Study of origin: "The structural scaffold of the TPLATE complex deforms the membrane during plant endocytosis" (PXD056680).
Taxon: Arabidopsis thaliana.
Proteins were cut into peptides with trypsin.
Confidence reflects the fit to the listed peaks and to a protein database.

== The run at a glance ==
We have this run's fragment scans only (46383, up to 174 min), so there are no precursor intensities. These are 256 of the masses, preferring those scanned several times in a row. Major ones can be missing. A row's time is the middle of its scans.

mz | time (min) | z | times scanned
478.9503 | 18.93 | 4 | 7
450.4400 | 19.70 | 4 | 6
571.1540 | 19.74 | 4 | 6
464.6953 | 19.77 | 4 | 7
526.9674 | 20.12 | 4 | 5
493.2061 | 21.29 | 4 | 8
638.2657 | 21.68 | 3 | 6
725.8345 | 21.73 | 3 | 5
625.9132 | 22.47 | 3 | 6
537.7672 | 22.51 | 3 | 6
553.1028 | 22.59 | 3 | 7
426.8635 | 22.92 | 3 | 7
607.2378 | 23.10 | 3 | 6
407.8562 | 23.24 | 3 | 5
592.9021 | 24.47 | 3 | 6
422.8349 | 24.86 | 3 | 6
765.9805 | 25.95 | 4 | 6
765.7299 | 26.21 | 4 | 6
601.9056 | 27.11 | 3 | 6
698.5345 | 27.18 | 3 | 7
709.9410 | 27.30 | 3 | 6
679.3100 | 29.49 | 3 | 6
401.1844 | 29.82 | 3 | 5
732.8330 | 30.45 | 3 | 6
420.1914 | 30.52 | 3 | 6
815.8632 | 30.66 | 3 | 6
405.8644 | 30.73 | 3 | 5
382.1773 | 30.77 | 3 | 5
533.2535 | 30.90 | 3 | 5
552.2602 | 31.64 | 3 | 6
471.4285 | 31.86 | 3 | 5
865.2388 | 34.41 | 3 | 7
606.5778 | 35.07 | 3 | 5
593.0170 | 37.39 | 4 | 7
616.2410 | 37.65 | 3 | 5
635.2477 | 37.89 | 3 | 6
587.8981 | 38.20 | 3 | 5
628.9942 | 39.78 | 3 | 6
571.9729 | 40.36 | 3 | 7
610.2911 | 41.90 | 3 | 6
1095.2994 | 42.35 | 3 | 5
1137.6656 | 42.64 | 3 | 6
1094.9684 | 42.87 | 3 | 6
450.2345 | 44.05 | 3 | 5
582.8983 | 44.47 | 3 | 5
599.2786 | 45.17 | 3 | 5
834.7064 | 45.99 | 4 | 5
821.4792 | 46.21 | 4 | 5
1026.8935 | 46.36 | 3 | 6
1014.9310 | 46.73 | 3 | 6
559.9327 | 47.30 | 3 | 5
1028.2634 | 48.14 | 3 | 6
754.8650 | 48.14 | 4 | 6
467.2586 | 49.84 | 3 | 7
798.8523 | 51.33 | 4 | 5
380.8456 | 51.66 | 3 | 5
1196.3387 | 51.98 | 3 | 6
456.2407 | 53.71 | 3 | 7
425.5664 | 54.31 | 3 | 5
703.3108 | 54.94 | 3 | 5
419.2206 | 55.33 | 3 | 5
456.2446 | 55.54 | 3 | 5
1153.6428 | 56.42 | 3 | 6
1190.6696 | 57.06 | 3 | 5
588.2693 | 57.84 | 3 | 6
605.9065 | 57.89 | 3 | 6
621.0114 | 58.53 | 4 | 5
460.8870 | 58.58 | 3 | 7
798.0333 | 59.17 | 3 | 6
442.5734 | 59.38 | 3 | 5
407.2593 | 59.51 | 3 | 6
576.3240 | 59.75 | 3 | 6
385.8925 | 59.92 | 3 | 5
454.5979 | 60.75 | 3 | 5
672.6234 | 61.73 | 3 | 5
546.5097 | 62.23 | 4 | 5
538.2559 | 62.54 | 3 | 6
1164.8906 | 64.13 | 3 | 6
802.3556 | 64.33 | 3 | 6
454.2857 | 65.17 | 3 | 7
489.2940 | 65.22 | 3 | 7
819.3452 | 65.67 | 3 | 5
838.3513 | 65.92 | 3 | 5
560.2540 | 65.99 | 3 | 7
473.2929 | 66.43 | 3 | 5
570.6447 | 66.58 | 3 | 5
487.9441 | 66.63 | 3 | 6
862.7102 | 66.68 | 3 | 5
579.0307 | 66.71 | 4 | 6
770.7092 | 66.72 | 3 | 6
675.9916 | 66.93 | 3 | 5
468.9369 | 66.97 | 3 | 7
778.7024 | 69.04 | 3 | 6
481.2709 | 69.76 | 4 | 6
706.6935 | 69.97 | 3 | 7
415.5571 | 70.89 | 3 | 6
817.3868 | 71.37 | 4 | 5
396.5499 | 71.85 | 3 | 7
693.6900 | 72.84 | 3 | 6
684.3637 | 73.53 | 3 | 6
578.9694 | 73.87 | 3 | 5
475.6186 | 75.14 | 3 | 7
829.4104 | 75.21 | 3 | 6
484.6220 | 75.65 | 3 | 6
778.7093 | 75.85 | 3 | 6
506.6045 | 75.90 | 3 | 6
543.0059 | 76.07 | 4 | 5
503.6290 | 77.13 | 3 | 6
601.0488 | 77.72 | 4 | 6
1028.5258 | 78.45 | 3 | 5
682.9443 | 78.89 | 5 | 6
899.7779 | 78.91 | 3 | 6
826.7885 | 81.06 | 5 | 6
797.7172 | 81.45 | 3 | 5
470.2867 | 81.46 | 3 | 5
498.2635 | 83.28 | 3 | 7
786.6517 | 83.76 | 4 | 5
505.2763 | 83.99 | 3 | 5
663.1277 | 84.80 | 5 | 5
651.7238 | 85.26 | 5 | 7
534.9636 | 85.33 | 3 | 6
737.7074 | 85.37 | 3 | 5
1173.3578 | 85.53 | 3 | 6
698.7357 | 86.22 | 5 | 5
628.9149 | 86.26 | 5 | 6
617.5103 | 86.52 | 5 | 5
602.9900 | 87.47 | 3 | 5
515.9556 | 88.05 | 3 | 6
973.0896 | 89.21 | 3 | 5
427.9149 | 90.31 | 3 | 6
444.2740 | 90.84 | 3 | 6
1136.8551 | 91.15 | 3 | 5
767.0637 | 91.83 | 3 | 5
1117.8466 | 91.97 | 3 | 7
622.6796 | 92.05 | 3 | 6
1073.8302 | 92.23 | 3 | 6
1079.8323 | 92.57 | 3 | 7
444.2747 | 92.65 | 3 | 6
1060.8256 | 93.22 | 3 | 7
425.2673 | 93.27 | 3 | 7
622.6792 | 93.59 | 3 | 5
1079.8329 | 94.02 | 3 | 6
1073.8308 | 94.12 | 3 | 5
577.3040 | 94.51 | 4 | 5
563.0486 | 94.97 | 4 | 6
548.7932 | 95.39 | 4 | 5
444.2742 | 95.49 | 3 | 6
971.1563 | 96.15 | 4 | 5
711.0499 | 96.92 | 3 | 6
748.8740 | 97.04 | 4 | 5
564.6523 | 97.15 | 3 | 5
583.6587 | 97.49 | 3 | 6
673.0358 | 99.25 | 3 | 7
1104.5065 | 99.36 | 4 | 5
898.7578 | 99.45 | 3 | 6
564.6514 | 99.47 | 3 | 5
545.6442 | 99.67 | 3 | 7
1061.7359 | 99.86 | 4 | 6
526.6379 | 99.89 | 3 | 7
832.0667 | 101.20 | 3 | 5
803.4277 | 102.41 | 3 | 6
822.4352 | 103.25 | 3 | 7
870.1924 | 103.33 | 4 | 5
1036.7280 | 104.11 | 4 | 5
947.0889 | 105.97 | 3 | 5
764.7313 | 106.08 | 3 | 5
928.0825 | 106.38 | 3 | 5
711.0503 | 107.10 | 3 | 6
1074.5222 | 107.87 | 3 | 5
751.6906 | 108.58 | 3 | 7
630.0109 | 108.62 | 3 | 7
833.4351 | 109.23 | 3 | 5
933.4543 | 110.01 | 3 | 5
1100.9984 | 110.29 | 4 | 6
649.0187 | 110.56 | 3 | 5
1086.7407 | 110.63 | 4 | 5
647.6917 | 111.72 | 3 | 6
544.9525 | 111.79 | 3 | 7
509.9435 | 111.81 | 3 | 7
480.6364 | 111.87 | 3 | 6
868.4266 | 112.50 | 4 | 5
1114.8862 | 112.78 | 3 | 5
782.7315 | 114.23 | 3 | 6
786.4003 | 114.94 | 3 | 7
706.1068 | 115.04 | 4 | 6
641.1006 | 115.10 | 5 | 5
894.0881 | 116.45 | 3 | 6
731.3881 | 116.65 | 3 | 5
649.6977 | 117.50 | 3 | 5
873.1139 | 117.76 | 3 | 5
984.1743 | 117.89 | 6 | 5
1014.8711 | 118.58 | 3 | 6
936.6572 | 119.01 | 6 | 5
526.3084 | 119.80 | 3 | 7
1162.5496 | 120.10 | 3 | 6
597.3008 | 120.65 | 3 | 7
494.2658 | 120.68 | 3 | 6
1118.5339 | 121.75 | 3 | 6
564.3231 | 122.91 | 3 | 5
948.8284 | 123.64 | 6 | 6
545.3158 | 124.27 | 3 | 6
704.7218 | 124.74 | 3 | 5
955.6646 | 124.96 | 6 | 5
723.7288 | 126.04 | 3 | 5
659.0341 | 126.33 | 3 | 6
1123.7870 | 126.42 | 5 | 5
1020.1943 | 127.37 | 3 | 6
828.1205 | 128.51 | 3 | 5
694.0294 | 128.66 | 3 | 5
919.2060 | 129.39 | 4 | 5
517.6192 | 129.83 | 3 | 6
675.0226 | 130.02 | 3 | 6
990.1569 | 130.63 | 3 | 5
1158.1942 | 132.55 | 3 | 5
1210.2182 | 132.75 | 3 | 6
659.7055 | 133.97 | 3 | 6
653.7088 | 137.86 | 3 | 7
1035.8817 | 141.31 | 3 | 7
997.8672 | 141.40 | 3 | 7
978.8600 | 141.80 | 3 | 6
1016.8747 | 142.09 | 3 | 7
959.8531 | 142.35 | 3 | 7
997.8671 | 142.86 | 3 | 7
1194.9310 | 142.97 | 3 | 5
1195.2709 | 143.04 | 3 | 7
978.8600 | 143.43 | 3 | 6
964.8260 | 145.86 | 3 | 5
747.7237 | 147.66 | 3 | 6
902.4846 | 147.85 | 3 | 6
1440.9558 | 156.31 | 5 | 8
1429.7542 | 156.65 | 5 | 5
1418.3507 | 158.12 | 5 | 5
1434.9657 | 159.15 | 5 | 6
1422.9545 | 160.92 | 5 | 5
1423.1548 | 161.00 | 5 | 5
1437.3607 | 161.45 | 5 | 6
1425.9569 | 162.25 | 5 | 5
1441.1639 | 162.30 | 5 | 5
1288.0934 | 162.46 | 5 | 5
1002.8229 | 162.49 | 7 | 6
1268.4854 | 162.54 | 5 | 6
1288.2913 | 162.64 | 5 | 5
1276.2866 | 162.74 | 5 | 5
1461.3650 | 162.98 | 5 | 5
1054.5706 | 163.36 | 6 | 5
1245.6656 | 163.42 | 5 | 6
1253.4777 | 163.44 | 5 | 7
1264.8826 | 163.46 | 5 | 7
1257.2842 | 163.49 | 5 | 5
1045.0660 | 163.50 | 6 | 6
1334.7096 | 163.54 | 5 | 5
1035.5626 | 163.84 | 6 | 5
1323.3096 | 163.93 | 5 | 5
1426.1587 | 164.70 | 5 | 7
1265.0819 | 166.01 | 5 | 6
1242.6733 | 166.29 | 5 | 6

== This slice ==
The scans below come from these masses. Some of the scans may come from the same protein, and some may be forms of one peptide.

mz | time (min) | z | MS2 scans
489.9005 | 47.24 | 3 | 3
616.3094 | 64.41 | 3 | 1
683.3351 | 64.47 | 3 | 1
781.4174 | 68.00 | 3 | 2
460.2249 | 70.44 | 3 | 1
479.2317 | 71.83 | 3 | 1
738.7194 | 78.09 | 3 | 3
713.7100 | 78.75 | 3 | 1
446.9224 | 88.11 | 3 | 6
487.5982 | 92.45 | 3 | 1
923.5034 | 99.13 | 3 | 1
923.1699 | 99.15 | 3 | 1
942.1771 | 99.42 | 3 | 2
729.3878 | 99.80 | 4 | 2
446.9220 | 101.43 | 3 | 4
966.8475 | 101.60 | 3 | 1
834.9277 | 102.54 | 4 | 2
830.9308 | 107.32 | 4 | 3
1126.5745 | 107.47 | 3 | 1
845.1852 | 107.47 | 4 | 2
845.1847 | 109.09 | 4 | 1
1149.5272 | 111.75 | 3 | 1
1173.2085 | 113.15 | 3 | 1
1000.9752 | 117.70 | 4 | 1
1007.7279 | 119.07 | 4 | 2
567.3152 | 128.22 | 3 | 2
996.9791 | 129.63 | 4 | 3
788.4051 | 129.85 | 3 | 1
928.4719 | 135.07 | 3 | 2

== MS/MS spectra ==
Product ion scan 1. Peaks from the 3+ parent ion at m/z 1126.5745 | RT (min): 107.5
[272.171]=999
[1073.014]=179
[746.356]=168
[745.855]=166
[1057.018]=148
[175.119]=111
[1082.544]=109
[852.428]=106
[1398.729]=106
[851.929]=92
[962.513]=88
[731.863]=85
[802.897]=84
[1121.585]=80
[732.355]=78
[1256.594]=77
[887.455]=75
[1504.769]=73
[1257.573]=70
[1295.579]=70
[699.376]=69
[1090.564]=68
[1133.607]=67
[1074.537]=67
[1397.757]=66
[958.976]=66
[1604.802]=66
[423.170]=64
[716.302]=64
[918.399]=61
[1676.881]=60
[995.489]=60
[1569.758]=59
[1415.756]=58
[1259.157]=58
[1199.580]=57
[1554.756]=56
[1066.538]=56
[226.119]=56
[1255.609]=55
ID: VYC(cam)MVAH(cam)PLQPHLVATGTNVGIIVSEFDPR
Estimated confidence: doubtful, 30%
Lower-ranked matches: none
Fragment ions: 175.119 y1 +R; 272.171 y2 +P; 1604.802 y15; 423.170 b3 +VYC(cam); 918.399 b7; 1256.594 b10 +PLQ; 745.855 b12++ +PH; 851.929 b14++ +LV; 887.455 b15++ +A; 226.119 internal QP; 746.356 b12++ isotope; 852.428 b14++ isotope

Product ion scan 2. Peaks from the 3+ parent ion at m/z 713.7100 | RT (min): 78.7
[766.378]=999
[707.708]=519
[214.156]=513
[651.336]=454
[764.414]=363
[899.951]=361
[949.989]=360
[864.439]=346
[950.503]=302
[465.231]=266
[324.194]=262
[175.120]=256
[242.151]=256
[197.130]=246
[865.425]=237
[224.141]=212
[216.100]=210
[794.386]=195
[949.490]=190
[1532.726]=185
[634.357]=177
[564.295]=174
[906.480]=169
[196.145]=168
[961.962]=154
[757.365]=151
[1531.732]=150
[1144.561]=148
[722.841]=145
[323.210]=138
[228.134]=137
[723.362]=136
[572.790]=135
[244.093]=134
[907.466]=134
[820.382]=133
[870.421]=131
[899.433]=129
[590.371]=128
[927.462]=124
ID: QIVAPVPHD(-h2o)SYSVLSVSSSGK
Estimated confidence: doubtful, 25%
Lower-ranked matches: QIVAPVPHDS(-h2o)YSVLSVSSSGK [doubtful, 10%]
Fragment ions (best match): 465.231 y5; 564.295 y6 +V; 651.336 y7 +S; 764.414 y8 +L; 950.503 y10 +SV; 1531.732 y15; 766.378 y15++; 864.439 y17++ +PV; 899.951 y18++ +A; 949.490 y19++ +V; 242.151 b2 +QI; 757.365 y15-H2O++; 224.141 b2-H2O; 323.210 b3-H2O; 324.194 b3-NH3; 590.371 b6-H2O; 214.156 a2; 707.708 p-H2O+++; 197.130 internal PV; 949.989 y19++ isotope; 1532.726 y15 isotope

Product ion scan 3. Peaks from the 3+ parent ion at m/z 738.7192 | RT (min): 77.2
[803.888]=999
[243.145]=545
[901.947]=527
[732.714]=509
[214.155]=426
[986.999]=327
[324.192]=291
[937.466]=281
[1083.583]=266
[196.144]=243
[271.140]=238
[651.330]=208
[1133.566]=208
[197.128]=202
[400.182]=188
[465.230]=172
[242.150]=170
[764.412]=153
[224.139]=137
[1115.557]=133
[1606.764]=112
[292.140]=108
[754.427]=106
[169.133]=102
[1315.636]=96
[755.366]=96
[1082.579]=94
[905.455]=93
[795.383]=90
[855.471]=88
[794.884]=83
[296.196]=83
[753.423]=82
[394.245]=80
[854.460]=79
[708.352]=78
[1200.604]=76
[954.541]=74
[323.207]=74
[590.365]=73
ID: QIVAPVPH(cam)DSYSVLSVSSSGK
Estimated confidence: fairly confident, 90%
Lower-ranked matches: none
Fragment ions: 465.230 y5; 651.330 y7 +SV; 764.412 y8 +L; 1200.604 y12; 1315.636 y13 +D; 755.366 y14++ +H(cam); 1606.764 y15 +P; 803.888 y15++; 901.947 y17++ +PV; 937.466 y18++ +A; 986.999 y19++ +V; 242.150 b2 +QI; 794.884 y15-H2O++; 224.139 b2-H2O; 323.207 b3-H2O; 324.192 b3-NH3; 394.245 b4-H2O; 590.365 b6-H2O; 214.155 a2; 732.714 p-H2O+++; 169.133 internal PV-CO; 197.128 internal PV; 292.140 internal PH(cam); 795.383 y15-H2O++ isotope

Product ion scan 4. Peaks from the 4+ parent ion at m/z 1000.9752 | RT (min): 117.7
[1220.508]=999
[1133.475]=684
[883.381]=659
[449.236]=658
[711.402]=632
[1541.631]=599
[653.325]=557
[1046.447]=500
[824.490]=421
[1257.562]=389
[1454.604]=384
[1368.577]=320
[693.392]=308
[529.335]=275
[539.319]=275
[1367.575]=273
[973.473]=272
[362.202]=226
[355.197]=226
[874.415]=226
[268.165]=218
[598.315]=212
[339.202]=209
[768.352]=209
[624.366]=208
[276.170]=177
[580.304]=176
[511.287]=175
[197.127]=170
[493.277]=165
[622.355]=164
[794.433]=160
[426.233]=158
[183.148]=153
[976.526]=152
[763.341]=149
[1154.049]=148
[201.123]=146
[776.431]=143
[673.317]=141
ID: ISPVAATAISTIQSM(ox)PLSGFGNSNVSSFSSYDDGFSSQK
Estimated confidence: fairly confident, 90%
Lower-ranked matches: none
Fragment ions: 362.202 y3 +SQK; 449.236 y4 +S; 653.325 y6 +GF; 768.352 y7 +D; 883.381 y8 +D; 1046.447 y9 +Y; 1133.475 y10 +S; 1220.508 y11 +S; 1367.575 y12 +F; 1454.604 y13 +S; 1541.631 y14 +S; 1257.562 y24++; 201.123 b2 +IS; 539.319 b6; 711.402 b8 +TA; 824.490 b9 +I; 622.355 b7-H2O; 693.392 b8-H2O; 197.127 internal PV; 268.165 internal PVA; 339.202 internal PVAA; 355.197 internal SPVA; 511.287 internal PVAATA; 1368.577 y12 isotope

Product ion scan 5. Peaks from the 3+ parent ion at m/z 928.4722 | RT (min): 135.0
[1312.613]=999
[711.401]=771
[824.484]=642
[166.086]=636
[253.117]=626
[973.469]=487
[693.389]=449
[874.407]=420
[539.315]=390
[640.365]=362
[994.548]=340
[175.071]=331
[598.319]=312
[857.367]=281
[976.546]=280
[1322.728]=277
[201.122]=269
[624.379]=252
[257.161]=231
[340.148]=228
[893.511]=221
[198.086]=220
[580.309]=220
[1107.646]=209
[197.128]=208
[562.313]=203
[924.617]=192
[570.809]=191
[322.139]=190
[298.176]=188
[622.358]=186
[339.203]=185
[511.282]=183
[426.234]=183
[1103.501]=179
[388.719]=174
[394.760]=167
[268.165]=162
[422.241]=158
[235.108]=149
Relative to scan 4, the neutral mass is about 1217.48 Da lighter. The peaks in common include that scan's b2, b6, b8 and b9.
ID: ISPVAATAISTIQSMPLSGFGNSNVSSF
Estimated confidence: fairly confident, 90%
Lower-ranked matches: none
Fragment ions: 166.086 y1 +F; 253.117 y2 +S; 340.148 y3 +S; 1312.613 y13; 201.122 b2 +IS; 298.176 b3 +P; 539.315 b6 +VAA; 640.365 b7 +T; 711.401 b8 +A; 824.484 b9 +I; 235.108 y2-H2O; 322.139 y3-H2O; 622.358 b7-H2O; 693.389 b8-H2O; 893.511 b10-H2O; 994.548 b11-H2O; 1107.646 b12-H2O; 1322.728 b14-H2O; 175.071 internal SS; 197.128 internal PV; 268.165 internal PVA; 339.203 internal PVAA; 511.282 internal PVAATA

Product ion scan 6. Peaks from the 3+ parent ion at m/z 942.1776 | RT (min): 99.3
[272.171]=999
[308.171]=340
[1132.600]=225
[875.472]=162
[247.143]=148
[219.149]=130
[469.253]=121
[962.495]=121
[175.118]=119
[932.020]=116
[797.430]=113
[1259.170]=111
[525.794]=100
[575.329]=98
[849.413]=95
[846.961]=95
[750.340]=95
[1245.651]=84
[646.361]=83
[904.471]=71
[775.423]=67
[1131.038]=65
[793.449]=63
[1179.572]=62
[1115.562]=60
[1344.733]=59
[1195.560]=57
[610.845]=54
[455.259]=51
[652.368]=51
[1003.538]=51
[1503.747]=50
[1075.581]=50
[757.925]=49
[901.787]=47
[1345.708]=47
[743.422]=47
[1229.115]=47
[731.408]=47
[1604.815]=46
ID: VAHPLQPH(cam)LVATGTNVGIIVSEFDPR
Estimated confidence: fairly confident, 90%
Lower-ranked matches: none
Fragment ions: 175.118 y1 +R; 272.171 y2 +P; 750.340 y6; 849.413 y7 +V; 962.495 y8 +I; 1075.581 y9 +I; 1132.600 y10 +G; 1345.708 y12 +NV; 1604.815 y15 +TGT; 1259.170 y23++; 308.171 b3 +VAH; 646.361 b6 +PLQ; 743.422 b7 +P; 469.253 b8++ +H(cam); 525.794 b9++ +L; 575.329 b10++ +V; 610.845 b11++ +A; 797.430 b15++; 846.961 b16++ +V; 875.472 b17++ +G; 932.020 b18++ +I; 1115.562 y10-NH3; 652.368 b12-H2O++; 731.408 b14-H2O++

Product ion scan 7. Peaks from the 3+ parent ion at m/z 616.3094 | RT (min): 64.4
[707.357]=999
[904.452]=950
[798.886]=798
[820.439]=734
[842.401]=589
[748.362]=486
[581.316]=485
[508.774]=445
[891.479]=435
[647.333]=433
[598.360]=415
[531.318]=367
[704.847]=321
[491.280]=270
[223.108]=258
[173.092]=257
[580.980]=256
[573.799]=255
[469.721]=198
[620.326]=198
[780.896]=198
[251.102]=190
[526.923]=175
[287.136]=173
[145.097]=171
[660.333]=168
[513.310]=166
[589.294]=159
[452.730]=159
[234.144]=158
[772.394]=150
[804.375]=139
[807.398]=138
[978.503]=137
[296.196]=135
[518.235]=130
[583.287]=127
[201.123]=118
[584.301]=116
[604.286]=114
ID: TANPSLGNNSALSESGLSK
Estimated confidence: confident, 99%
Lower-ranked matches: none
Fragment ions: 234.144 y2 +SK; 491.280 y5 +SGL; 620.326 y6 +E; 707.357 y7 +S; 820.439 y8 +L; 891.479 y9 +A; 978.503 y10 +S; 780.896 y16++; 173.092 b2 +TA; 287.136 b3 +N; 584.301 b6 +PSL; 772.394 y16-NH3++; 145.097 a2

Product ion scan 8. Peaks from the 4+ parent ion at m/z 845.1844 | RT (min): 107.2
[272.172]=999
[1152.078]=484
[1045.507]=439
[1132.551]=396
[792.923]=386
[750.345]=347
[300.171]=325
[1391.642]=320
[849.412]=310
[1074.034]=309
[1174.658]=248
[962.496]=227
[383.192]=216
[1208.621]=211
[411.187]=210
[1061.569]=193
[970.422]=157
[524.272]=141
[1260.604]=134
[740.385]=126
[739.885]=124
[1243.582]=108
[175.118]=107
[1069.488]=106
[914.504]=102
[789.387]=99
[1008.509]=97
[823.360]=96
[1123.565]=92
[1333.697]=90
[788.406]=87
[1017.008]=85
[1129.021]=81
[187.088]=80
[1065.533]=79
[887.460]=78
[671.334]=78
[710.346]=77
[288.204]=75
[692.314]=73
ID: VYC(cam)MVAH(cam)PLQPHLVATGTNVGIIVSEFDPR
Estimated confidence: doubtful, 25%
Lower-ranked matches: none
Fragment ions: 175.118 y1 +R; 272.172 y2 +P; 750.345 y6; 849.412 y7 +V; 962.496 y8 +I; 1061.569 y20++; 887.460 b15++; 1017.008 b18++ +TGT; 1074.034 b19++ +N; 1123.565 b20++ +V; 1152.078 b21++ +G; 1208.621 b22++ +I

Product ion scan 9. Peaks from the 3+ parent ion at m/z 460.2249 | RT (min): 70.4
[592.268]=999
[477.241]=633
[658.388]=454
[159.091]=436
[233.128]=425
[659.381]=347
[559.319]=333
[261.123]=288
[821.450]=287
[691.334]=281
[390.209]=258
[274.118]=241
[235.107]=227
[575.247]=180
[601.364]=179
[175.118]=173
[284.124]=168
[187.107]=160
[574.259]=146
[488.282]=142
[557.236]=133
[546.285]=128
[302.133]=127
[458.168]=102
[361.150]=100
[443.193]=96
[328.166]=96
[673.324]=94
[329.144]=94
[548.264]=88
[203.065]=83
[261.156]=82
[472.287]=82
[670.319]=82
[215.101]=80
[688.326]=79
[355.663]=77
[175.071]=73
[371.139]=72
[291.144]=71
ID: VSDWSIVDSGSAR
Estimated confidence: confident, 99%
Lower-ranked matches: none
Fragment ions: 175.118 y1 +R; 390.209 y4 +GSA; 477.241 y5 +S; 592.268 y6 +D; 691.334 y7 +V; 187.107 b2 +VS; 302.133 b3 +D; 575.247 b5 +WS; 688.326 b6 +I; 574.259 y6-H2O; 673.324 y7-H2O; 284.124 b3-H2O; 557.236 b5-H2O; 670.319 b6-H2O; 175.071 internal SD-CO; 203.065 internal SD; 215.101 internal VD; 274.118 internal WS; 159.091 W immonium

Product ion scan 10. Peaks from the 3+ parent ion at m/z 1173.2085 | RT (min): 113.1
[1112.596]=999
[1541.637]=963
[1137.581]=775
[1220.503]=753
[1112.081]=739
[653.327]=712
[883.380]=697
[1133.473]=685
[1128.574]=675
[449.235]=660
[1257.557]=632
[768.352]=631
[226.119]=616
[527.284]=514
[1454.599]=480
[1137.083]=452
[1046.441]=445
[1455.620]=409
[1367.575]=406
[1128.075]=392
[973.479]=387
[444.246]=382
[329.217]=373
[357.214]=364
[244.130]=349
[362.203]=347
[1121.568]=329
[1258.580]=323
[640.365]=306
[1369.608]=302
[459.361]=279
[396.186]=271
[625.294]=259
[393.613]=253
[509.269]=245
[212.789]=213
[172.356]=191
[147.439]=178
Compared with scan 4, the neutral mass is about 483.27 Da lighter. Shared peaks include scan 4's y8, y9, y10, y11, y12, y13, y14 and y24++.
ID: ATAISTIQSMPLSGFGNSNVSSFSSYDDGFSSQK
Estimated confidence: fairly confident, 90%
Lower-ranked matches: none
Fragment ions: 362.203 y3 +SQK; 449.235 y4 +S; 653.327 y6 +GF; 768.352 y7 +D; 883.380 y8 +D; 1046.441 y9 +Y; 1133.473 y10 +S; 1220.503 y11 +S; 1367.575 y12 +F; 1454.599 y13 +S; 1541.637 y14 +S; 1257.557 y24++; 244.130 b3 +ATA; 357.214 b4 +I; 444.246 b5 +S; 226.119 b3-H2O; 527.284 b6-H2O; 640.365 b7-H2O; 329.217 a4

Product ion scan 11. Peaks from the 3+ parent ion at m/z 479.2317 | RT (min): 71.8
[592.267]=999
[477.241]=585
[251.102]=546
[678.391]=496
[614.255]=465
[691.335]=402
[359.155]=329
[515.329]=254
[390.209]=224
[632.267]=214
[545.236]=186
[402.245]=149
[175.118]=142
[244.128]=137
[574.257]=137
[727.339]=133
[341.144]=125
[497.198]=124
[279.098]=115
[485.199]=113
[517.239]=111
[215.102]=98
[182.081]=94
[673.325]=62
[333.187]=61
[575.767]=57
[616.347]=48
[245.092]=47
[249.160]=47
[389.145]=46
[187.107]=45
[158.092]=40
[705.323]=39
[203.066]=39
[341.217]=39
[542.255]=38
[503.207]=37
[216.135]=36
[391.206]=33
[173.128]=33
Compared with scan 9, the neutral mass is about 57.02 Da heavier. Recurring here: scan 9's y1, y4, y5, y6 and y7. Moved by the same mass: scan 9's b2 to 244.128, b3 to 359.155, b5 to 632.267.
ID: (cam)-VSDWSIVDSGSAR
Estimated confidence: leaning, 75%
Lower-ranked matches: none
Fragment ions: 175.118 y1 +R; 333.187 y3 +SA; 390.209 y4 +G; 477.241 y5 +S; 592.267 y6 +D; 691.335 y7 +V; 244.128 b2 +(cam)-VS; 359.155 b3 +D; 545.236 b4 +W; 632.267 b5 +S; 158.092 y1-NH3; 574.257 y6-H2O; 673.325 y7-H2O; 341.144 b3-H2O; 614.255 b5-H2O; 727.339 b6-H2O; 216.135 a2; 517.239 a4; 187.107 internal VD-CO; 203.066 internal SD; 215.102 internal VD; 389.145 internal SDW

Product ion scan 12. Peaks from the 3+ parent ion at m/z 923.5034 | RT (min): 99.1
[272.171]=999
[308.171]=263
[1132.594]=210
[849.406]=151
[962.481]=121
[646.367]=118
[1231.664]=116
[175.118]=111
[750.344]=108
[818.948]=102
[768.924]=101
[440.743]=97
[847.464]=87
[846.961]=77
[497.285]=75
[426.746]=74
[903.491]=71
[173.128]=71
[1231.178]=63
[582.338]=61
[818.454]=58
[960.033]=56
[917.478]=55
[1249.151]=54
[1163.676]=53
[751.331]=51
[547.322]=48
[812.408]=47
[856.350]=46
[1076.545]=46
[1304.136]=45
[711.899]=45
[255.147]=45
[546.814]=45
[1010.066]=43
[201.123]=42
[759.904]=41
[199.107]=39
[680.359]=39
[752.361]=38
ID: VAHPLQPHLVATGTNVGIIVSEFDPR with an M+1 precursor
Estimated confidence: confident, 99%
Lower-ranked matches: none
Fragment ions: 175.118 y1 +R; 272.171 y2 +P; 750.344 y6; 849.406 y7 +V; 962.481 y8 +I; 1132.594 y10 +GI; 1231.664 y11 +V; 308.171 b3 +VAH; 646.367 b6 +PLQ; 440.743 b8++ +PH; 497.285 b9++ +L; 546.814 b10++ +V; 1163.676 b11 +A; 582.338 b11++; 711.899 b14++ +TGT; 768.924 b15++ +N; 818.454 b16++ +V; 846.961 b17++ +G; 903.491 b18++ +I; 960.033 b19++ +I; 255.147 y2-NH3; 759.904 b15-H2O++; 917.478 p-NH3+++; 847.464 b17++ isotope

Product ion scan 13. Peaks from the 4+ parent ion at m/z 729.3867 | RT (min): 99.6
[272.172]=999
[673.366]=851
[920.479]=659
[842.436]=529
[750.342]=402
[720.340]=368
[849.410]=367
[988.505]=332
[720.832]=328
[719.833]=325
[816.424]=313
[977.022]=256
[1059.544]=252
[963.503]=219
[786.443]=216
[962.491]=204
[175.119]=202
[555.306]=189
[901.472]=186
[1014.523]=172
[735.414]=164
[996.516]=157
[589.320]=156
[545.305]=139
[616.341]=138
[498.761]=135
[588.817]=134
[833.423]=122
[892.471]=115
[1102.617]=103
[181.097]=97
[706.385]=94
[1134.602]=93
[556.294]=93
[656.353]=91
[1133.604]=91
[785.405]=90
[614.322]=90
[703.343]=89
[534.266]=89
Against scan 6, this peptide measures about 90.01 Da heavier. Recurring here: scan 6's y1, y2, y6, y7 and y8. Shifted by that mass, divided by the ion's charge: scan 6's b15++ to 842.436 (b16++ here), b17++ to 920.479 (b18++ here), b18++ to 977.022 (b19++ here).
ID: M(ox)VAHPLQPHLVATGTNVGIIVSEFDPR
Estimated confidence: fairly confident, 85%
Lower-ranked matches: none
Fragment ions: 175.119 y1 +R; 272.172 y2 +P; 534.266 y4 +FD; 750.342 y6 +SE; 849.410 y7 +V; 962.491 y8 +I; 616.341 y11++ +VGI; 673.366 y12++ +N; 706.385 b13++; 785.405 b15++ +GT; 842.436 b16++ +N; 920.479 b18++ +VG; 977.022 b19++ +I; 833.423 b16-H2O++
Probable second peptide in the scan: IPSAVGYQPTLASDLGALQER/3 at m/z 729.39, with 545.305 y4; 786.443 y7; 816.424 b8; 901.472 y8; 988.505 y9; 1014.523 b10; 1059.544 y10

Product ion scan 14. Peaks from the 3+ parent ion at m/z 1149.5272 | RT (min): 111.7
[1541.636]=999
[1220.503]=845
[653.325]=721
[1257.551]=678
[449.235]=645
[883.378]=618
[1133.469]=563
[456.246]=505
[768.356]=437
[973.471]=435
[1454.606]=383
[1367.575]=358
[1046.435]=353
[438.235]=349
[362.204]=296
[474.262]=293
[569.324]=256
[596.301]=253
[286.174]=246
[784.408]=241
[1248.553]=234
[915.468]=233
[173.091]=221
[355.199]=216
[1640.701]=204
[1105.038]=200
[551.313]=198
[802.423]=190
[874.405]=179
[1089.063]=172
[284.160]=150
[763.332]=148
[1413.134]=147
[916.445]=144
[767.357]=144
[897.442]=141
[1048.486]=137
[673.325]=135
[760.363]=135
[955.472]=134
Relative to scan 10, the neutral mass is about 71.04 Da lighter. Recurring here: that scan's y8, y9, y10, y11, y12, y13, y14 and y24++. Moved by the same mass: that scan's b3 to 173.091 (b2 here), b4 to 286.174 (b3 here).
ID: TAISTIQSMPLSGFGNSNVSSFSSYDDGFSSQK
Estimated confidence: confident, 99%
Lower-ranked matches: none
Fragment ions: 362.204 y3 +SQK; 449.235 y4 +S; 596.301 y5 +F; 653.325 y6 +G; 768.356 y7 +D; 883.378 y8 +D; 1046.435 y9 +Y; 1133.469 y10 +S; 1220.503 y11 +S; 1367.575 y12 +F; 1454.606 y13 +S; 1541.636 y14 +S; 1640.701 y15 +V; 1257.551 y24++; 173.091 b2 +TA; 286.174 b3 +I; 474.262 b5 +ST; 802.423 b8 +IQS; 1248.553 y24-H2O++; 355.199 b4-H2O; 456.246 b5-H2O; 569.324 b6-H2O; 784.408 b8-H2O; 915.468 b9-H2O; 916.445 b9-NH3

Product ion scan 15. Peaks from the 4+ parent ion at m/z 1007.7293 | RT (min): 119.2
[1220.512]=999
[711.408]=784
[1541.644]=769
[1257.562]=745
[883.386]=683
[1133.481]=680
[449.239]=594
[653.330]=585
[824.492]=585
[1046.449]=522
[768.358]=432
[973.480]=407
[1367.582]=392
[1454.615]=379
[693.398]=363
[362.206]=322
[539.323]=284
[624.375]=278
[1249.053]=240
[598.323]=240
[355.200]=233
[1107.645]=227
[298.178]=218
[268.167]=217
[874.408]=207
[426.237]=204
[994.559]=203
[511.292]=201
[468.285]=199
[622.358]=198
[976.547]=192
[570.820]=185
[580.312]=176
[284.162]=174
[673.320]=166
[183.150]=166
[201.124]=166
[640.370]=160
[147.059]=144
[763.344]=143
ID: no reliable match

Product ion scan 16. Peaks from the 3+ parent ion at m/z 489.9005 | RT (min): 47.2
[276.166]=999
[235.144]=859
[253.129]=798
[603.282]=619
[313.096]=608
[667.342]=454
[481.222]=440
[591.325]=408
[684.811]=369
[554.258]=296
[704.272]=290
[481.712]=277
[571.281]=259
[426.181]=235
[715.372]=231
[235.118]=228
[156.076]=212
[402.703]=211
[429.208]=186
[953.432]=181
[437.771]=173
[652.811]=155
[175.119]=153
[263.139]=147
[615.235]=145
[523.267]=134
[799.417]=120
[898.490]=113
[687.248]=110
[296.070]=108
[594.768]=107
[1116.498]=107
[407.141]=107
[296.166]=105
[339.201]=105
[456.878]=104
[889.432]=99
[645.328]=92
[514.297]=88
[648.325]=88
ID: VYC(cam)M(ox)VAHPLQPH
Estimated confidence: confident, 99%
Lower-ranked matches: none
Fragment ions: 156.076 y1 +H; 253.129 y2 +P; 591.325 y5 +PLQ; 296.166 y5++; 799.417 y7 +AH; 898.490 y8 +V; 523.267 y9++ +M(ox); 603.282 y10++ +C(cam); 684.811 y11++ +Y; 456.878 y11+++; 263.139 b2 +VY; 235.118 y2-H2O; 571.281 y10-CH4SO++; 594.768 y10-NH3++; 652.811 y11-CH4SO++; 235.144 a2; 339.201 internal PLQ; 407.141 internal C(cam)M(ox)V

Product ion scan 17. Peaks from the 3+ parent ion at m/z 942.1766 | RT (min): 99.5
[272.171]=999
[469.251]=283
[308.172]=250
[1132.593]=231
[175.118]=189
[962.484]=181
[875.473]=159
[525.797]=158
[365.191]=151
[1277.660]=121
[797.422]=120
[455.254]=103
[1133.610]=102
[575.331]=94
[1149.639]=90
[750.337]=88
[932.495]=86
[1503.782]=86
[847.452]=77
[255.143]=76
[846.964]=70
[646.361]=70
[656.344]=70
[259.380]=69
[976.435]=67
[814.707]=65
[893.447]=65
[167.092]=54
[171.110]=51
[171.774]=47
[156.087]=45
ID: VAHPLQPH(cam)LVATGTNVGIIVSEFDPR
Estimated confidence: tentative, 45%
Lower-ranked matches: (cam)-VAHPLQPHLVATGTNVGIIVSEFDPR [doubtful, 15%]; VAH(cam)PLQPHLVATGTNVGIIVSEFDPR [doubtful, 10%]
Fragment ions (best match): 175.118 y1 +R; 272.171 y2 +P; 750.337 y6; 962.484 y8 +IV; 1132.593 y10 +GI; 1503.782 y14; 171.110 b2 +VA; 308.172 b3 +H; 646.361 b6 +PLQ; 469.251 b8++ +PH(cam); 525.797 b9++ +L; 1149.639 b10 +V; 575.331 b10++; 797.422 b15++; 846.964 b16++ +V; 875.473 b17++ +G; 255.143 y2-NH3

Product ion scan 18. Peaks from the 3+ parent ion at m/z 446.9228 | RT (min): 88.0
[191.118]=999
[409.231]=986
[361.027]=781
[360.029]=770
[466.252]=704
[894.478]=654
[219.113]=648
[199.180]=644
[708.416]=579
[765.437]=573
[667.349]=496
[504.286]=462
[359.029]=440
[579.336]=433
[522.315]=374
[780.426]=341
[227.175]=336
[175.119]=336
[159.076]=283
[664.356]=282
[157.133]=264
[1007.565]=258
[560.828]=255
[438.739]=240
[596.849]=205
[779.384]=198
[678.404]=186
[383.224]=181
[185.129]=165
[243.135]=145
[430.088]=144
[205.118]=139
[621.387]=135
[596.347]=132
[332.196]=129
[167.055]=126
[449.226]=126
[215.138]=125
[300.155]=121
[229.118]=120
ID: FAILESVLPH(cam)R
Estimated confidence: leaning, 75%
Lower-ranked matches: none
Fragment ions: 175.119 y1 +R; 466.252 y3 +PH(cam); 579.336 y4 +L; 678.404 y5 +V; 765.437 y6 +S; 383.224 y6++; 894.478 y7 +E; 1007.565 y8 +L; 504.286 y8++; 560.828 y9++ +I; 596.347 y10++ +A; 219.113 b2 +FA; 332.196 b3 +I; 449.226 y3-NH3; 438.739 y7-H2O++; 191.118 a2; 157.133 internal AI-CO; 185.129 internal AI; 199.180 internal IL-CO; 215.138 internal LE-CO; 227.175 internal IL; 243.135 internal LE

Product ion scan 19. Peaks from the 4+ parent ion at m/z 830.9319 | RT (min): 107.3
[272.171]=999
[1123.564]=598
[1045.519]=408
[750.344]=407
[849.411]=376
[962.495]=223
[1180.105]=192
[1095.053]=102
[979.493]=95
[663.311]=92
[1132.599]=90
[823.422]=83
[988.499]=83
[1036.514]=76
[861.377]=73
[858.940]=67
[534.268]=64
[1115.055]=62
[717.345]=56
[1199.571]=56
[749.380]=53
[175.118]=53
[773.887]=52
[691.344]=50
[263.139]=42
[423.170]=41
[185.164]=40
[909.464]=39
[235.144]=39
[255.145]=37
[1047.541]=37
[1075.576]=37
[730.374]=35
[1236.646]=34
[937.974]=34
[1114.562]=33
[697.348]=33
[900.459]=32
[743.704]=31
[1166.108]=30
Against scan 6, this peptide measures about 496.19 Da heavier. Shared peaks include scan 6's y1, y2, y6, y7, y8, y9 and y10. Moved by the same mass, divided by the ion's charge: that scan's b8++ to 717.345 (b12++ here), b9++ to 773.887 (b13++ here), b10++ to 823.422 (b14++ here), b11++ to 858.940 (b15++ here), b15++ to 1045.519 (b19++ here).
ID: VYC(cam)MVAHPLQPHLVATGTNVGIIVSEFDPR
Estimated confidence: confident, 99%
Lower-ranked matches: none
Fragment ions: 175.118 y1 +R; 272.171 y2 +P; 534.268 y4 +FD; 663.311 y5 +E; 750.344 y6 +S; 849.411 y7 +V; 962.495 y8 +I; 1075.576 y9 +I; 1132.599 y10 +G; 263.139 b2 +VY; 423.170 b3 +C(cam); 861.377 b7; 1199.571 b10 +PLQ; 717.345 b12++ +PH; 773.887 b13++ +L; 823.422 b14++ +V; 858.940 b15++ +A; 909.464 b16++ +T; 937.974 b17++ +G; 988.499 b18++ +T; 1045.519 b19++ +N; 697.348 b19+++; 1095.053 b20++ +V; 730.374 b20+++; 1123.564 b21++ +G; 749.380 b21+++; 1180.105 b22++ +I; 1236.646 b23++ +I; 255.145 y2-NH3; 900.459 b16-H2O++; 979.493 b18-H2O++; 1036.514 b19-H2O++; 1114.562 b21-H2O++; 1115.055 b21-NH3++; 235.144 a2

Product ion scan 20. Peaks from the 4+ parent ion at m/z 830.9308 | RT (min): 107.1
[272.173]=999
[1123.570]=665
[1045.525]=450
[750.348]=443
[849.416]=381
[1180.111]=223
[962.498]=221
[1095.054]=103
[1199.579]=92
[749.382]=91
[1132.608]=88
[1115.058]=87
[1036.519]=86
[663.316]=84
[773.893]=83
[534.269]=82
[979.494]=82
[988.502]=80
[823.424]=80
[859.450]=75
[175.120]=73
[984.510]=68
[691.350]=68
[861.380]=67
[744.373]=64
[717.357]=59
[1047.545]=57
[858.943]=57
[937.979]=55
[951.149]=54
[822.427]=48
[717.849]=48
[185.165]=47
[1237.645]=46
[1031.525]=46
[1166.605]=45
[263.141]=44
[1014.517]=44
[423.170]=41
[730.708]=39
The same precursor as scan 19 and at about the same time. Shared peaks include that scan's y1, y2, y4, y5, y6, y7, y8 and y10.
ID: VYC(cam)MVAHPLQPHLVATGTNVGIIVSEFDPR
Estimated confidence: confident, 99%
Lower-ranked matches: none
Fragment ions: 175.120 y1 +R; 272.173 y2 +P; 534.269 y4 +FD; 663.316 y5 +E; 750.348 y6 +S; 849.416 y7 +V; 962.498 y8 +I; 1132.608 y10 +GI; 263.141 b2 +VY; 423.170 b3 +C(cam); 861.380 b7; 1199.579 b10 +PLQ; 773.893 b13++ +PHL; 823.424 b14++ +V; 858.943 b15++ +A; 937.979 b17++ +TG; 988.502 b18++ +T; 1045.525 b19++ +N; 1095.054 b20++ +V; 1123.570 b21++ +G; 749.382 b21+++; 1180.111 b22++ +I; 979.494 b18-H2O++; 1036.519 b19-H2O++; 1115.058 b21-NH3++; 859.450 b15++ isotope

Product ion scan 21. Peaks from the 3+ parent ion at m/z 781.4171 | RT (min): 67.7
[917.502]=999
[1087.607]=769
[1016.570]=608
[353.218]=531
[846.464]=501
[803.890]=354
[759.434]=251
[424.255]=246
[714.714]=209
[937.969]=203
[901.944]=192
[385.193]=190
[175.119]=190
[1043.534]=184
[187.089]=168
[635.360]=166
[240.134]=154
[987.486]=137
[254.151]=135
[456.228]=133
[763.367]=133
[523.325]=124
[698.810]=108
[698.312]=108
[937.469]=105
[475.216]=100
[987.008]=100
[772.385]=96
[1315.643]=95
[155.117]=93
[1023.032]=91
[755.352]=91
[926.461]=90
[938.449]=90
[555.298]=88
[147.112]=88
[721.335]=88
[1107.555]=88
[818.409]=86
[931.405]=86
ID: KQIVAPVPH(cam)DSYSVLSVSSSGK
Estimated confidence: doubtful, 35%
Lower-ranked matches: none
Fragment ions: 147.112 y1 +K; 1315.643 y13; 755.352 y14++ +H(cam); 803.890 y15++ +P; 901.944 y17++ +PV; 937.469 y18++ +A; 987.008 y19++ +V; 1043.534 y20++ +I; 1107.555 y21++ +Q; 846.464 b15++; 240.134 b2-NH3; 353.218 b3-NH3; 523.325 b5-NH3; 937.969 y18++ isotope

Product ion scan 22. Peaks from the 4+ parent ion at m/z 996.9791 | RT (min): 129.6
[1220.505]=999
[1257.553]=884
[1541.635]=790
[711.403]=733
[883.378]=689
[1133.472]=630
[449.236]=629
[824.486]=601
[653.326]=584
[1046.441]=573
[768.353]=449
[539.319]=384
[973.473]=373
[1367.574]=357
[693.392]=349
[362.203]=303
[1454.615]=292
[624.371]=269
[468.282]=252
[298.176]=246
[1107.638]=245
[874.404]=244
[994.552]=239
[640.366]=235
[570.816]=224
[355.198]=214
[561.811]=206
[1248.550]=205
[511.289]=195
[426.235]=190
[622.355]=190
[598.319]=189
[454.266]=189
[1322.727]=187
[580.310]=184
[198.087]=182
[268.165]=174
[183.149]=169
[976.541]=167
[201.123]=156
Compared with scan 4, the neutral mass is about 15.98 Da lighter. Shared peaks include scan 4's y8, y9, y10, y11, y12, y13, y14 and y24++.
ID: ISPVAATAISTIQSMPLSGFGNSNVSSFSSYDDGFSSQK
Estimated confidence: confident, 99%
Lower-ranked matches: none
Fragment ions: 362.203 y3 +SQK; 449.236 y4 +S; 653.326 y6 +GF; 768.353 y7 +D; 883.378 y8 +D; 1046.441 y9 +Y; 1133.472 y10 +S; 1220.505 y11 +S; 1367.574 y12 +F; 1454.615 y13 +S; 1541.635 y14 +S; 1257.553 y24++; 201.123 b2 +IS; 298.176 b3 +P; 468.282 b5 +VA; 539.319 b6 +A; 640.366 b7 +T; 711.403 b8 +A; 824.486 b9 +I; 1248.550 y24-H2O++; 622.355 b7-H2O; 693.392 b8-H2O; 994.552 b11-H2O; 1107.638 b12-H2O; 1322.727 b14-H2O; 268.165 internal PVA; 355.198 internal SPVA; 511.289 internal PVAATA

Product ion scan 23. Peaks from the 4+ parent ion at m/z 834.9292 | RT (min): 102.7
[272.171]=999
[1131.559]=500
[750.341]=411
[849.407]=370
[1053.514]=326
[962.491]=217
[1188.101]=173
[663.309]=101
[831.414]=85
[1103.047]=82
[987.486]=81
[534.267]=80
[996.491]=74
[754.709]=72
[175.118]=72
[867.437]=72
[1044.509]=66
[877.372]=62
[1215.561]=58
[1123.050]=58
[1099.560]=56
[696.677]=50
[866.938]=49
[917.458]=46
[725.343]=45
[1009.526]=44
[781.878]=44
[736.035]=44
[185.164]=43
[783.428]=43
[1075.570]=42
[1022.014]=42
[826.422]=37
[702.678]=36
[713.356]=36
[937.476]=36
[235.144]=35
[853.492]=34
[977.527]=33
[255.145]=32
Against scan 19, this peptide measures about 15.99 Da heavier. Recurring here: scan 19's y1, y2, y4, y5, y6, y7, y8 and y9. Shifted by that mass, divided by the ion's charge: scan 19's b7 to 877.372, b10 to 1215.561, b12++ to 725.343, b13++ to 781.878, b14++ to 831.414.
ID: VYC(cam)M(ox)VAHPLQPHLVATGTNVGIIVSEFDPR
Estimated confidence: confident, 98%
Lower-ranked matches: none
Fragment ions: 175.118 y1 +R; 272.171 y2 +P; 534.267 y4 +FD; 663.309 y5 +E; 750.341 y6 +S; 849.407 y7 +V; 962.491 y8 +I; 1075.570 y9 +I; 877.372 b7; 1215.561 b10 +PLQ; 725.343 b12++ +PH; 781.878 b13++ +L; 831.414 b14++ +V; 866.938 b15++ +A; 917.458 b16++ +T; 996.491 b18++ +GT; 1053.514 b19++ +N; 702.678 b19+++; 1103.047 b20++ +V; 1131.559 b21++ +G; 754.709 b21+++; 1188.101 b22++ +I; 255.145 y2-NH3; 987.486 b18-H2O++; 1044.509 b19-H2O++; 1123.050 b21-NH3++; 235.144 a2; 867.437 b15++ isotope

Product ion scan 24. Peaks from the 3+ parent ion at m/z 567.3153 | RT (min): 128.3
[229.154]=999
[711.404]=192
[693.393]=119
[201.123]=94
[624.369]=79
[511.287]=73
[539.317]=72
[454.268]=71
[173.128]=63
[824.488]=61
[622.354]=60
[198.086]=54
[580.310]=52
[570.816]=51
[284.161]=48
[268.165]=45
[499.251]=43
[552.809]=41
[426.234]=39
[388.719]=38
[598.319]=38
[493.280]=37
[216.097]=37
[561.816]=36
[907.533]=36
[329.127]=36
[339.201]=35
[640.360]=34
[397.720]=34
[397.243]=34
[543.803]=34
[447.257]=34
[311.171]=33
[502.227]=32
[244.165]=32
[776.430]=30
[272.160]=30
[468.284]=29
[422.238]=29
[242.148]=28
Compared with scan 5, the neutral mass is about 1083.47 Da lighter. The peaks in common include that scan's b2, b6, b7, b8 and b9.
ID: ISPVAATAISTIQSMPL
Estimated confidence: confident, 99%
Lower-ranked matches: none
Fragment ions: 229.154 y2 +PL; 201.123 b2 +IS; 397.243 b4 +PV; 468.284 b5 +A; 539.317 b6 +A; 640.360 b7 +T; 711.404 b8 +A; 824.488 b9 +I; 622.354 b7-H2O; 693.393 b8-H2O; 173.128 a2; 198.086 internal QS-H2O; 216.097 internal QS; 242.148 internal IQ; 268.165 internal PVA; 272.160 internal AIS; 284.161 internal SPV; 339.201 internal PVAA; 511.287 internal PVAATA

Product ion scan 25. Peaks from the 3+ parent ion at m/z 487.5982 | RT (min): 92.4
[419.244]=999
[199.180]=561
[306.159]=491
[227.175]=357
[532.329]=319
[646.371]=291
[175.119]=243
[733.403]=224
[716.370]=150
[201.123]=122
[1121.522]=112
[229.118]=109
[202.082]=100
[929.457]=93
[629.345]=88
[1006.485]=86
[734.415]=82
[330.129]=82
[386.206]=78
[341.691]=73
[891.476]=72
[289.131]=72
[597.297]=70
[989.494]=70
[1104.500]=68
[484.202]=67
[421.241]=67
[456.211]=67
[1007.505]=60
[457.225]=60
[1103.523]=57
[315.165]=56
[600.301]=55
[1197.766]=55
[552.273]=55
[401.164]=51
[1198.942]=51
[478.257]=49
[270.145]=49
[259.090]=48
ID: ILLDDGTSNILMR
Estimated confidence: confident, 99%
Lower-ranked matches: none
Fragment ions: 175.119 y1 +R; 306.159 y2 +M; 419.244 y3 +L; 532.329 y4 +I; 646.371 y5 +N; 733.403 y6 +S; 891.476 y8 +GT; 1121.522 y10 +DD; 227.175 b2 +IL; 929.457 b9; 289.131 y2-NH3; 629.345 y5-NH3; 716.370 y6-NH3; 1103.523 y10-H2O; 1104.500 y10-NH3; 199.180 a2; 201.123 internal LD-CO; 202.082 internal SN; 229.118 internal LD; 315.165 internal SNI; 401.164 internal LDDG

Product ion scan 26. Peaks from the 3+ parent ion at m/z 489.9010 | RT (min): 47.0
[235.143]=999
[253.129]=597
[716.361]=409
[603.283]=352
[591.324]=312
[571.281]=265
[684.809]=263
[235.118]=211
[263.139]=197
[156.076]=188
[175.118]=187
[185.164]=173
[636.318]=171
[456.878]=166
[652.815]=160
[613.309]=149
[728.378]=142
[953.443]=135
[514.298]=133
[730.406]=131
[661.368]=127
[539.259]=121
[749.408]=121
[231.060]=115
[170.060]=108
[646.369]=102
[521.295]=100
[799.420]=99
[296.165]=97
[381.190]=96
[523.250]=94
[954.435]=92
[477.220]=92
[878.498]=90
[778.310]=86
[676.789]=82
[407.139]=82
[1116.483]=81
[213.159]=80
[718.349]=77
The same precursor as scan 16 and at about the same time. The peaks in common include that scan's y1, y2, y5, y5++, y7, y10++, y11++ and y11+++.
ID: VYC(cam)M(ox)VAHPLQPH
Estimated confidence: confident, 99%
Lower-ranked matches: none
Fragment ions: 156.076 y1 +H; 253.129 y2 +P; 381.190 y3 +Q; 591.324 y5 +PL; 296.165 y5++; 728.378 y6 +H; 799.420 y7 +A; 603.283 y10++ +C(cam)M(ox)V; 684.809 y11++ +Y; 456.878 y11+++; 263.139 b2 +VY; 235.118 y2-H2O; 571.281 y10-CH4SO++; 652.815 y11-CH4SO++; 235.143 a2; 407.139 internal C(cam)M(ox)V

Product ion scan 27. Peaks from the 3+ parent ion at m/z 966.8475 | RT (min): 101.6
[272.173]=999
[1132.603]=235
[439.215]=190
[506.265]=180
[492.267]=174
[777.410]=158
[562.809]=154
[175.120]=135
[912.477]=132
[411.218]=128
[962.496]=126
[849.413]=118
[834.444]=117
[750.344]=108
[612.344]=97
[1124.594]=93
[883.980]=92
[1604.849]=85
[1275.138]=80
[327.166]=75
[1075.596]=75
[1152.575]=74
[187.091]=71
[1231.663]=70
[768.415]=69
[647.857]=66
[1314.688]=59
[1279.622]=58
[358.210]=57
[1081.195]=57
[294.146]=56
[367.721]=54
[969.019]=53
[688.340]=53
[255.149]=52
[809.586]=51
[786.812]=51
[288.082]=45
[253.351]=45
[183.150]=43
Against scan 13, this peptide measures about 16.00 Da lighter. Shared peaks include that scan's y1, y2, y6, y7 and y8. Moved by the same mass, divided by the ion's charge: that scan's b16++ to 834.444, b18++ to 912.477, b19++ to 969.019.
ID: MVAHPLQPHLVATGTNVGIIVSEFDPR
Estimated confidence: confident, 99%
Lower-ranked matches: none
Fragment ions: 175.120 y1 +R; 272.173 y2 +P; 750.344 y6; 849.413 y7 +V; 962.496 y8 +I; 1075.596 y9 +I; 1132.603 y10 +G; 1231.663 y11 +V; 1604.849 y15; 439.215 b4; 777.410 b7 +PLQ; 506.265 b9++ +PH; 1124.594 b10 +L; 562.809 b10++; 612.344 b11++ +V; 647.857 b12++ +A; 834.444 b16++; 883.980 b17++ +V; 912.477 b18++ +G; 969.019 b19++ +I; 255.149 y2-NH3; 768.415 b15-H2O++; 411.218 a4

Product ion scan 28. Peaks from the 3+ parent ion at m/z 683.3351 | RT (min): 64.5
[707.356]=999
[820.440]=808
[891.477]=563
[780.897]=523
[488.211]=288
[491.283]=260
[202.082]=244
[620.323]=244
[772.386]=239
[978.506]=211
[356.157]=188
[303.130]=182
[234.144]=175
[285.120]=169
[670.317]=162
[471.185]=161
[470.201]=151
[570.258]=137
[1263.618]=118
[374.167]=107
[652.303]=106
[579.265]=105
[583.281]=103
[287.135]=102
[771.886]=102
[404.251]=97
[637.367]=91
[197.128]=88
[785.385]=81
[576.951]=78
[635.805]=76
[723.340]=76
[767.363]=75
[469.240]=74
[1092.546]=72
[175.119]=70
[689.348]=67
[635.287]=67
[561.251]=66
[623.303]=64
Against scan 7, the neutral mass is about 201.08 Da heavier. Shared peaks include scan 7's y2, y5, y6, y7, y8, y9, y10 and y16++. Shifted by that mass: scan 7's b2 to 374.167 (b4 here), b3 to 488.211 (b5 here), b6 to 785.385 (b8 here).
ID: SNTANPSLGNNSALSESGLSK
Estimated confidence: confident, 99%
Lower-ranked matches: none
Fragment ions: 234.144 y2 +SK; 404.251 y4 +GL; 491.283 y5 +S; 620.323 y6 +E; 707.356 y7 +S; 820.440 y8 +L; 891.477 y9 +A; 978.506 y10 +S; 1092.546 y11 +N; 1263.618 y13 +GN; 780.897 y16++ +PSL; 202.082 b2 +SN; 303.130 b3 +T; 374.167 b4 +A; 488.211 b5 +N; 785.385 b8 +PSL; 689.348 y7-H2O; 623.303 y13-H2O++; 771.886 y16-H2O++; 772.386 y16-NH3++; 285.120 b3-H2O; 356.157 b4-H2O; 470.201 b5-H2O; 471.185 b5-NH3; 767.363 b8-H2O; 287.135 internal NTA; 469.240 internal PSLGN; 583.281 internal PSLGNN

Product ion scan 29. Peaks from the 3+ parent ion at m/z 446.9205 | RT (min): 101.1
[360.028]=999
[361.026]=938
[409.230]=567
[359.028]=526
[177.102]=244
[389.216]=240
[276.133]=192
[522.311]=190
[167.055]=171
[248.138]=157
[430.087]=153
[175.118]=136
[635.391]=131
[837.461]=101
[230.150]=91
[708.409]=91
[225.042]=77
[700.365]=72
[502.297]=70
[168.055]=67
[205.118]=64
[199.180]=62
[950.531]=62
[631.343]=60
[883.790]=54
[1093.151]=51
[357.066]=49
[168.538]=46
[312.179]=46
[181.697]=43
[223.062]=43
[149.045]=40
ID: (cam)-FAILESVLPHR
Estimated confidence: leaning, 70%
Lower-ranked matches: none
Fragment ions: 175.118 y1 +R; 312.179 y2 +H; 409.230 y3 +P; 205.118 y3++; 522.311 y4 +L; 708.409 y6 +SV; 837.461 y7 +E; 950.531 y8 +L; 276.133 b2 +(cam)-FA; 389.216 b3 +I; 502.297 b4 +L; 631.343 b5 +E; 700.365 b6-H2O; 177.102 a1; 248.138 a2

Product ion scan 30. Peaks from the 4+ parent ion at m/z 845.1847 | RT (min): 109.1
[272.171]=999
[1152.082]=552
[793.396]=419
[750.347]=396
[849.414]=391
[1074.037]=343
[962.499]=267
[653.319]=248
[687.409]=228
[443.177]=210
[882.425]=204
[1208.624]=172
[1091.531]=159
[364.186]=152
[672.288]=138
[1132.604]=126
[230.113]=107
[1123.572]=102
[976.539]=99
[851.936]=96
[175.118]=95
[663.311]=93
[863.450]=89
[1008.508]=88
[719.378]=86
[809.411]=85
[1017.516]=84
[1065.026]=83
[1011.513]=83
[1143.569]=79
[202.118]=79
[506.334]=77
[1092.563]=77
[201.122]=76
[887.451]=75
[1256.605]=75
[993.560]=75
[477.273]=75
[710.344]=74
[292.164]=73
ID: VYC(cam)MVAH(cam)PLQPHLVATGTNVGIIVSEFDPR
Estimated confidence: doubtful, 25%
Lower-ranked matches: VYC(cam)MVAHPLQPH(cam)LVATGTNVGIIVSEFDPR [doubtful, 5%]
Fragment ions (best match): 175.118 y1 +R; 272.171 y2 +P; 663.311 y5 +EFD; 750.347 y6 +S; 849.414 y7 +V; 962.499 y8 +I; 1132.604 y10 +GI; 1256.605 b10; 851.936 b14++; 887.451 b15++ +A; 1074.037 b19++; 1123.572 b20++ +V; 1152.082 b21++ +G; 1208.624 b22++ +I; 793.396 b13-H2O++; 1008.508 b18-NH3++; 1065.026 b19-H2O++; 1143.569 b21-NH3++; 230.113 internal ATG

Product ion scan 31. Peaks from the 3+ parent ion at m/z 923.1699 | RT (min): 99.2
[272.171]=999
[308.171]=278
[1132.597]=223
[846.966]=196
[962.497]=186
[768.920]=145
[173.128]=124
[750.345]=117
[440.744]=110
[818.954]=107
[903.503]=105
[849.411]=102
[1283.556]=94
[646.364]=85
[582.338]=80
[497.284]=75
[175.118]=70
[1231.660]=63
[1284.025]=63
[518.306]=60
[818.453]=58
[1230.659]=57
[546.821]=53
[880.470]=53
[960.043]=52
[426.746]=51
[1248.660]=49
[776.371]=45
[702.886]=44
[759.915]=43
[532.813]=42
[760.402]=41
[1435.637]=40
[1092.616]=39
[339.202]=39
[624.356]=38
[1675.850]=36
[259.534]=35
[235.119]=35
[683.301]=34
Relative to scan 6, this peptide measures about 57.02 Da lighter. Shared peaks include scan 6's b3, b6, y1, y2, y6, y7, y8 and y10. Moved by the same mass, divided by the ion's charge: scan 6's b8++ to 440.744, b9++ to 497.284, b10++ to 546.821, b11++ to 582.338, b15++ to 768.920.
ID: VAHPLQPHLVATGTNVGIIVSEFDPR
Estimated confidence: confident, 99%
Lower-ranked matches: none
Fragment ions: 175.118 y1 +R; 272.171 y2 +P; 750.345 y6; 849.411 y7 +V; 962.497 y8 +I; 1132.597 y10 +GI; 1231.660 y11 +V; 1675.850 y16; 1230.659 y23++; 308.171 b3 +VAH; 518.306 b5 +PL; 646.364 b6 +Q; 880.470 b8 +PH; 440.744 b8++; 497.284 b9++ +L; 1092.616 b10 +V; 546.821 b10++; 582.338 b11++ +A; 768.920 b15++; 818.453 b16++ +V; 846.966 b17++ +G; 903.503 b18++ +I; 960.043 b19++ +I; 1248.660 b24++; 624.356 b12-NH3++; 702.886 b14-H2O++; 759.915 b15-H2O++; 760.402 b15-NH3++; 235.119 internal HP; 339.202 internal PLQ; 818.954 b16++ isotope

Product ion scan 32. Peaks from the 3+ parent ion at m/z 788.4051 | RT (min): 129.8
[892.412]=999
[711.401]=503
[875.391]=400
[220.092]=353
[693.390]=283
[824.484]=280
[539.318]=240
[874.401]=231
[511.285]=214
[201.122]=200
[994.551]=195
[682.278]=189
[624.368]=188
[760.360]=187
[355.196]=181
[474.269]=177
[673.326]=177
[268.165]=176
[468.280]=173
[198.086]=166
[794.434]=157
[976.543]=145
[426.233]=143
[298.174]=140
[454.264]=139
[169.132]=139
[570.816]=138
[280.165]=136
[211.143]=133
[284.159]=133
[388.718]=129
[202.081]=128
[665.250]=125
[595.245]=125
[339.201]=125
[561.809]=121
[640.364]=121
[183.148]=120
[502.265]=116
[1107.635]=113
Against scan 5, the neutral mass is about 420.20 Da lighter. Shared peaks include scan 5's b2, b3, b6, b7, b8 and b9. Moved by the same mass: that scan's y13 to 892.412 (y9 here).
ID: ISPVAATAISTIQSMPLSGFGNSN
Estimated confidence: fairly confident, 90%
Lower-ranked matches: none
Fragment ions: 220.092 y2 +SN; 595.245 y6; 682.278 y7 +S; 892.412 y9 +PL; 201.122 b2 +IS; 298.174 b3 +P; 468.280 b5 +VA; 539.318 b6 +A; 640.364 b7 +T; 711.401 b8 +A; 824.484 b9 +I; 202.081 y2-H2O; 665.250 y7-NH3; 874.401 y9-H2O; 875.391 y9-NH3; 280.165 b3-H2O; 693.390 b8-H2O; 994.551 b11-H2O; 1107.635 b12-H2O; 183.148 internal PL-CO; 211.143 internal PL; 268.165 internal PVA; 284.159 internal SPV; 339.201 internal PVAA; 355.196 internal SPVA; 502.265 internal PLSGF; 511.285 internal PVAATA

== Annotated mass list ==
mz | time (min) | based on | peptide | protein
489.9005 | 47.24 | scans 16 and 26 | VYC(cam)M(ox)VAHPLQPH | TWD40-2
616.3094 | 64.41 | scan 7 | TANPSLGNNSALSESGLSK | TWD40-2
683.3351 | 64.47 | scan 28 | SNTANPSLGNNSALSESGLSK | TWD40-2
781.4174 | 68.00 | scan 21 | KQIVAPVPH(cam)DSYSVLSVSSSGK (only a guess) | TWD40-2, if the peptide is right
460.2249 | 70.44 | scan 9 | VSDWSIVDSGSAR | TWD40-2
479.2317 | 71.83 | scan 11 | (cam)-VSDWSIVDSGSAR (uncertain) | TWD40-2, if the peptide is right
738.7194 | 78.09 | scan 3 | QIVAPVPH(cam)DSYSVLSVSSSGK | TWD40-2
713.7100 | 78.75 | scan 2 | QIVAPVPHD(-h2o)SYSVLSVSSSGK (only a guess) | TWD40-2, if the peptide is right
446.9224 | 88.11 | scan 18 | FAILESVLPH(cam)R (uncertain) | TWD40-2, if the peptide is right
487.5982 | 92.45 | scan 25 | ILLDDGTSNILMR | TWD40-2
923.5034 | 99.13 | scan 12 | VAHPLQPHLVATGTNVGIIVSEFDPR with an M+1 precursor | TWD40-2
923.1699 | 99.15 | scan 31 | VAHPLQPHLVATGTNVGIIVSEFDPR | TWD40-2
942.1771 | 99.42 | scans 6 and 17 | VAHPLQPH(cam)LVATGTNVGIIVSEFDPR | TWD40-2
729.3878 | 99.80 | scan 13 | M(ox)VAHPLQPHLVATGTNVGIIVSEFDPR | TWD40-2
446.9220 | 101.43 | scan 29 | (cam)-FAILESVLPHR (uncertain) | TWD40-2, if the peptide is right
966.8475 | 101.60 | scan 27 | MVAHPLQPHLVATGTNVGIIVSEFDPR | TWD40-2
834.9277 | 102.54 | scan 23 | VYC(cam)M(ox)VAHPLQPHLVATGTNVGIIVSEFDPR | TWD40-2
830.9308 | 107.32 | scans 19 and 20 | VYC(cam)MVAHPLQPHLVATGTNVGIIVSEFDPR | TWD40-2
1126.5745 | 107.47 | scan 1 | VYC(cam)MVAH(cam)PLQPHLVATGTNVGIIVSEFDPR (only a guess) | TWD40-2, if the peptide is right
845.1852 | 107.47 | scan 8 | VYC(cam)MVAH(cam)PLQPHLVATGTNVGIIVSEFDPR (only a guess) | TWD40-2, if the peptide is right
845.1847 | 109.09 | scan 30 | VYC(cam)MVAH(cam)PLQPHLVATGTNVGIIVSEFDPR (only a guess) | TWD40-2, if the peptide is right
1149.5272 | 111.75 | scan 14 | TAISTIQSMPLSGFGNSNVSSFSSYDDGFSSQK | TWD40-2
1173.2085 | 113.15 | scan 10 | ATAISTIQSMPLSGFGNSNVSSFSSYDDGFSSQK | TWD40-2
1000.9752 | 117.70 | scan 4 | ISPVAATAISTIQSM(ox)PLSGFGNSNVSSFSSYDDGFSSQK | TWD40-2
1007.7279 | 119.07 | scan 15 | unknown | -
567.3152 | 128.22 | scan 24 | ISPVAATAISTIQSMPL | TWD40-2
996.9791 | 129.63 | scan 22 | ISPVAATAISTIQSMPLSGFGNSNVSSFSSYDDGFSSQK | TWD40-2
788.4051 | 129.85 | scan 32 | ISPVAATAISTIQSMPLSGFGNSN | TWD40-2
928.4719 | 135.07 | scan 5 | ISPVAATAISTIQSMPLSGFGNSNVSSF | TWD40-2

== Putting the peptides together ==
- Scans 3, 4, 5, 6, 7, 9, 10, 12, 13, 14, 16, 19, 20, 22, 23, 24, 25, 26, 27, 28, 31 and 32: 15 peptides of Transducin/WD40 repeat-like superfamily protein (TWD40-2, F4KIH8). These scans cover residues 372-401, 436-456, 471-491, 508-520, 580-592 and 620-658 of its 1377 residues. Scans 1, 2, 8, 11, 17, 18, 21, 29 and 30 may belong here too.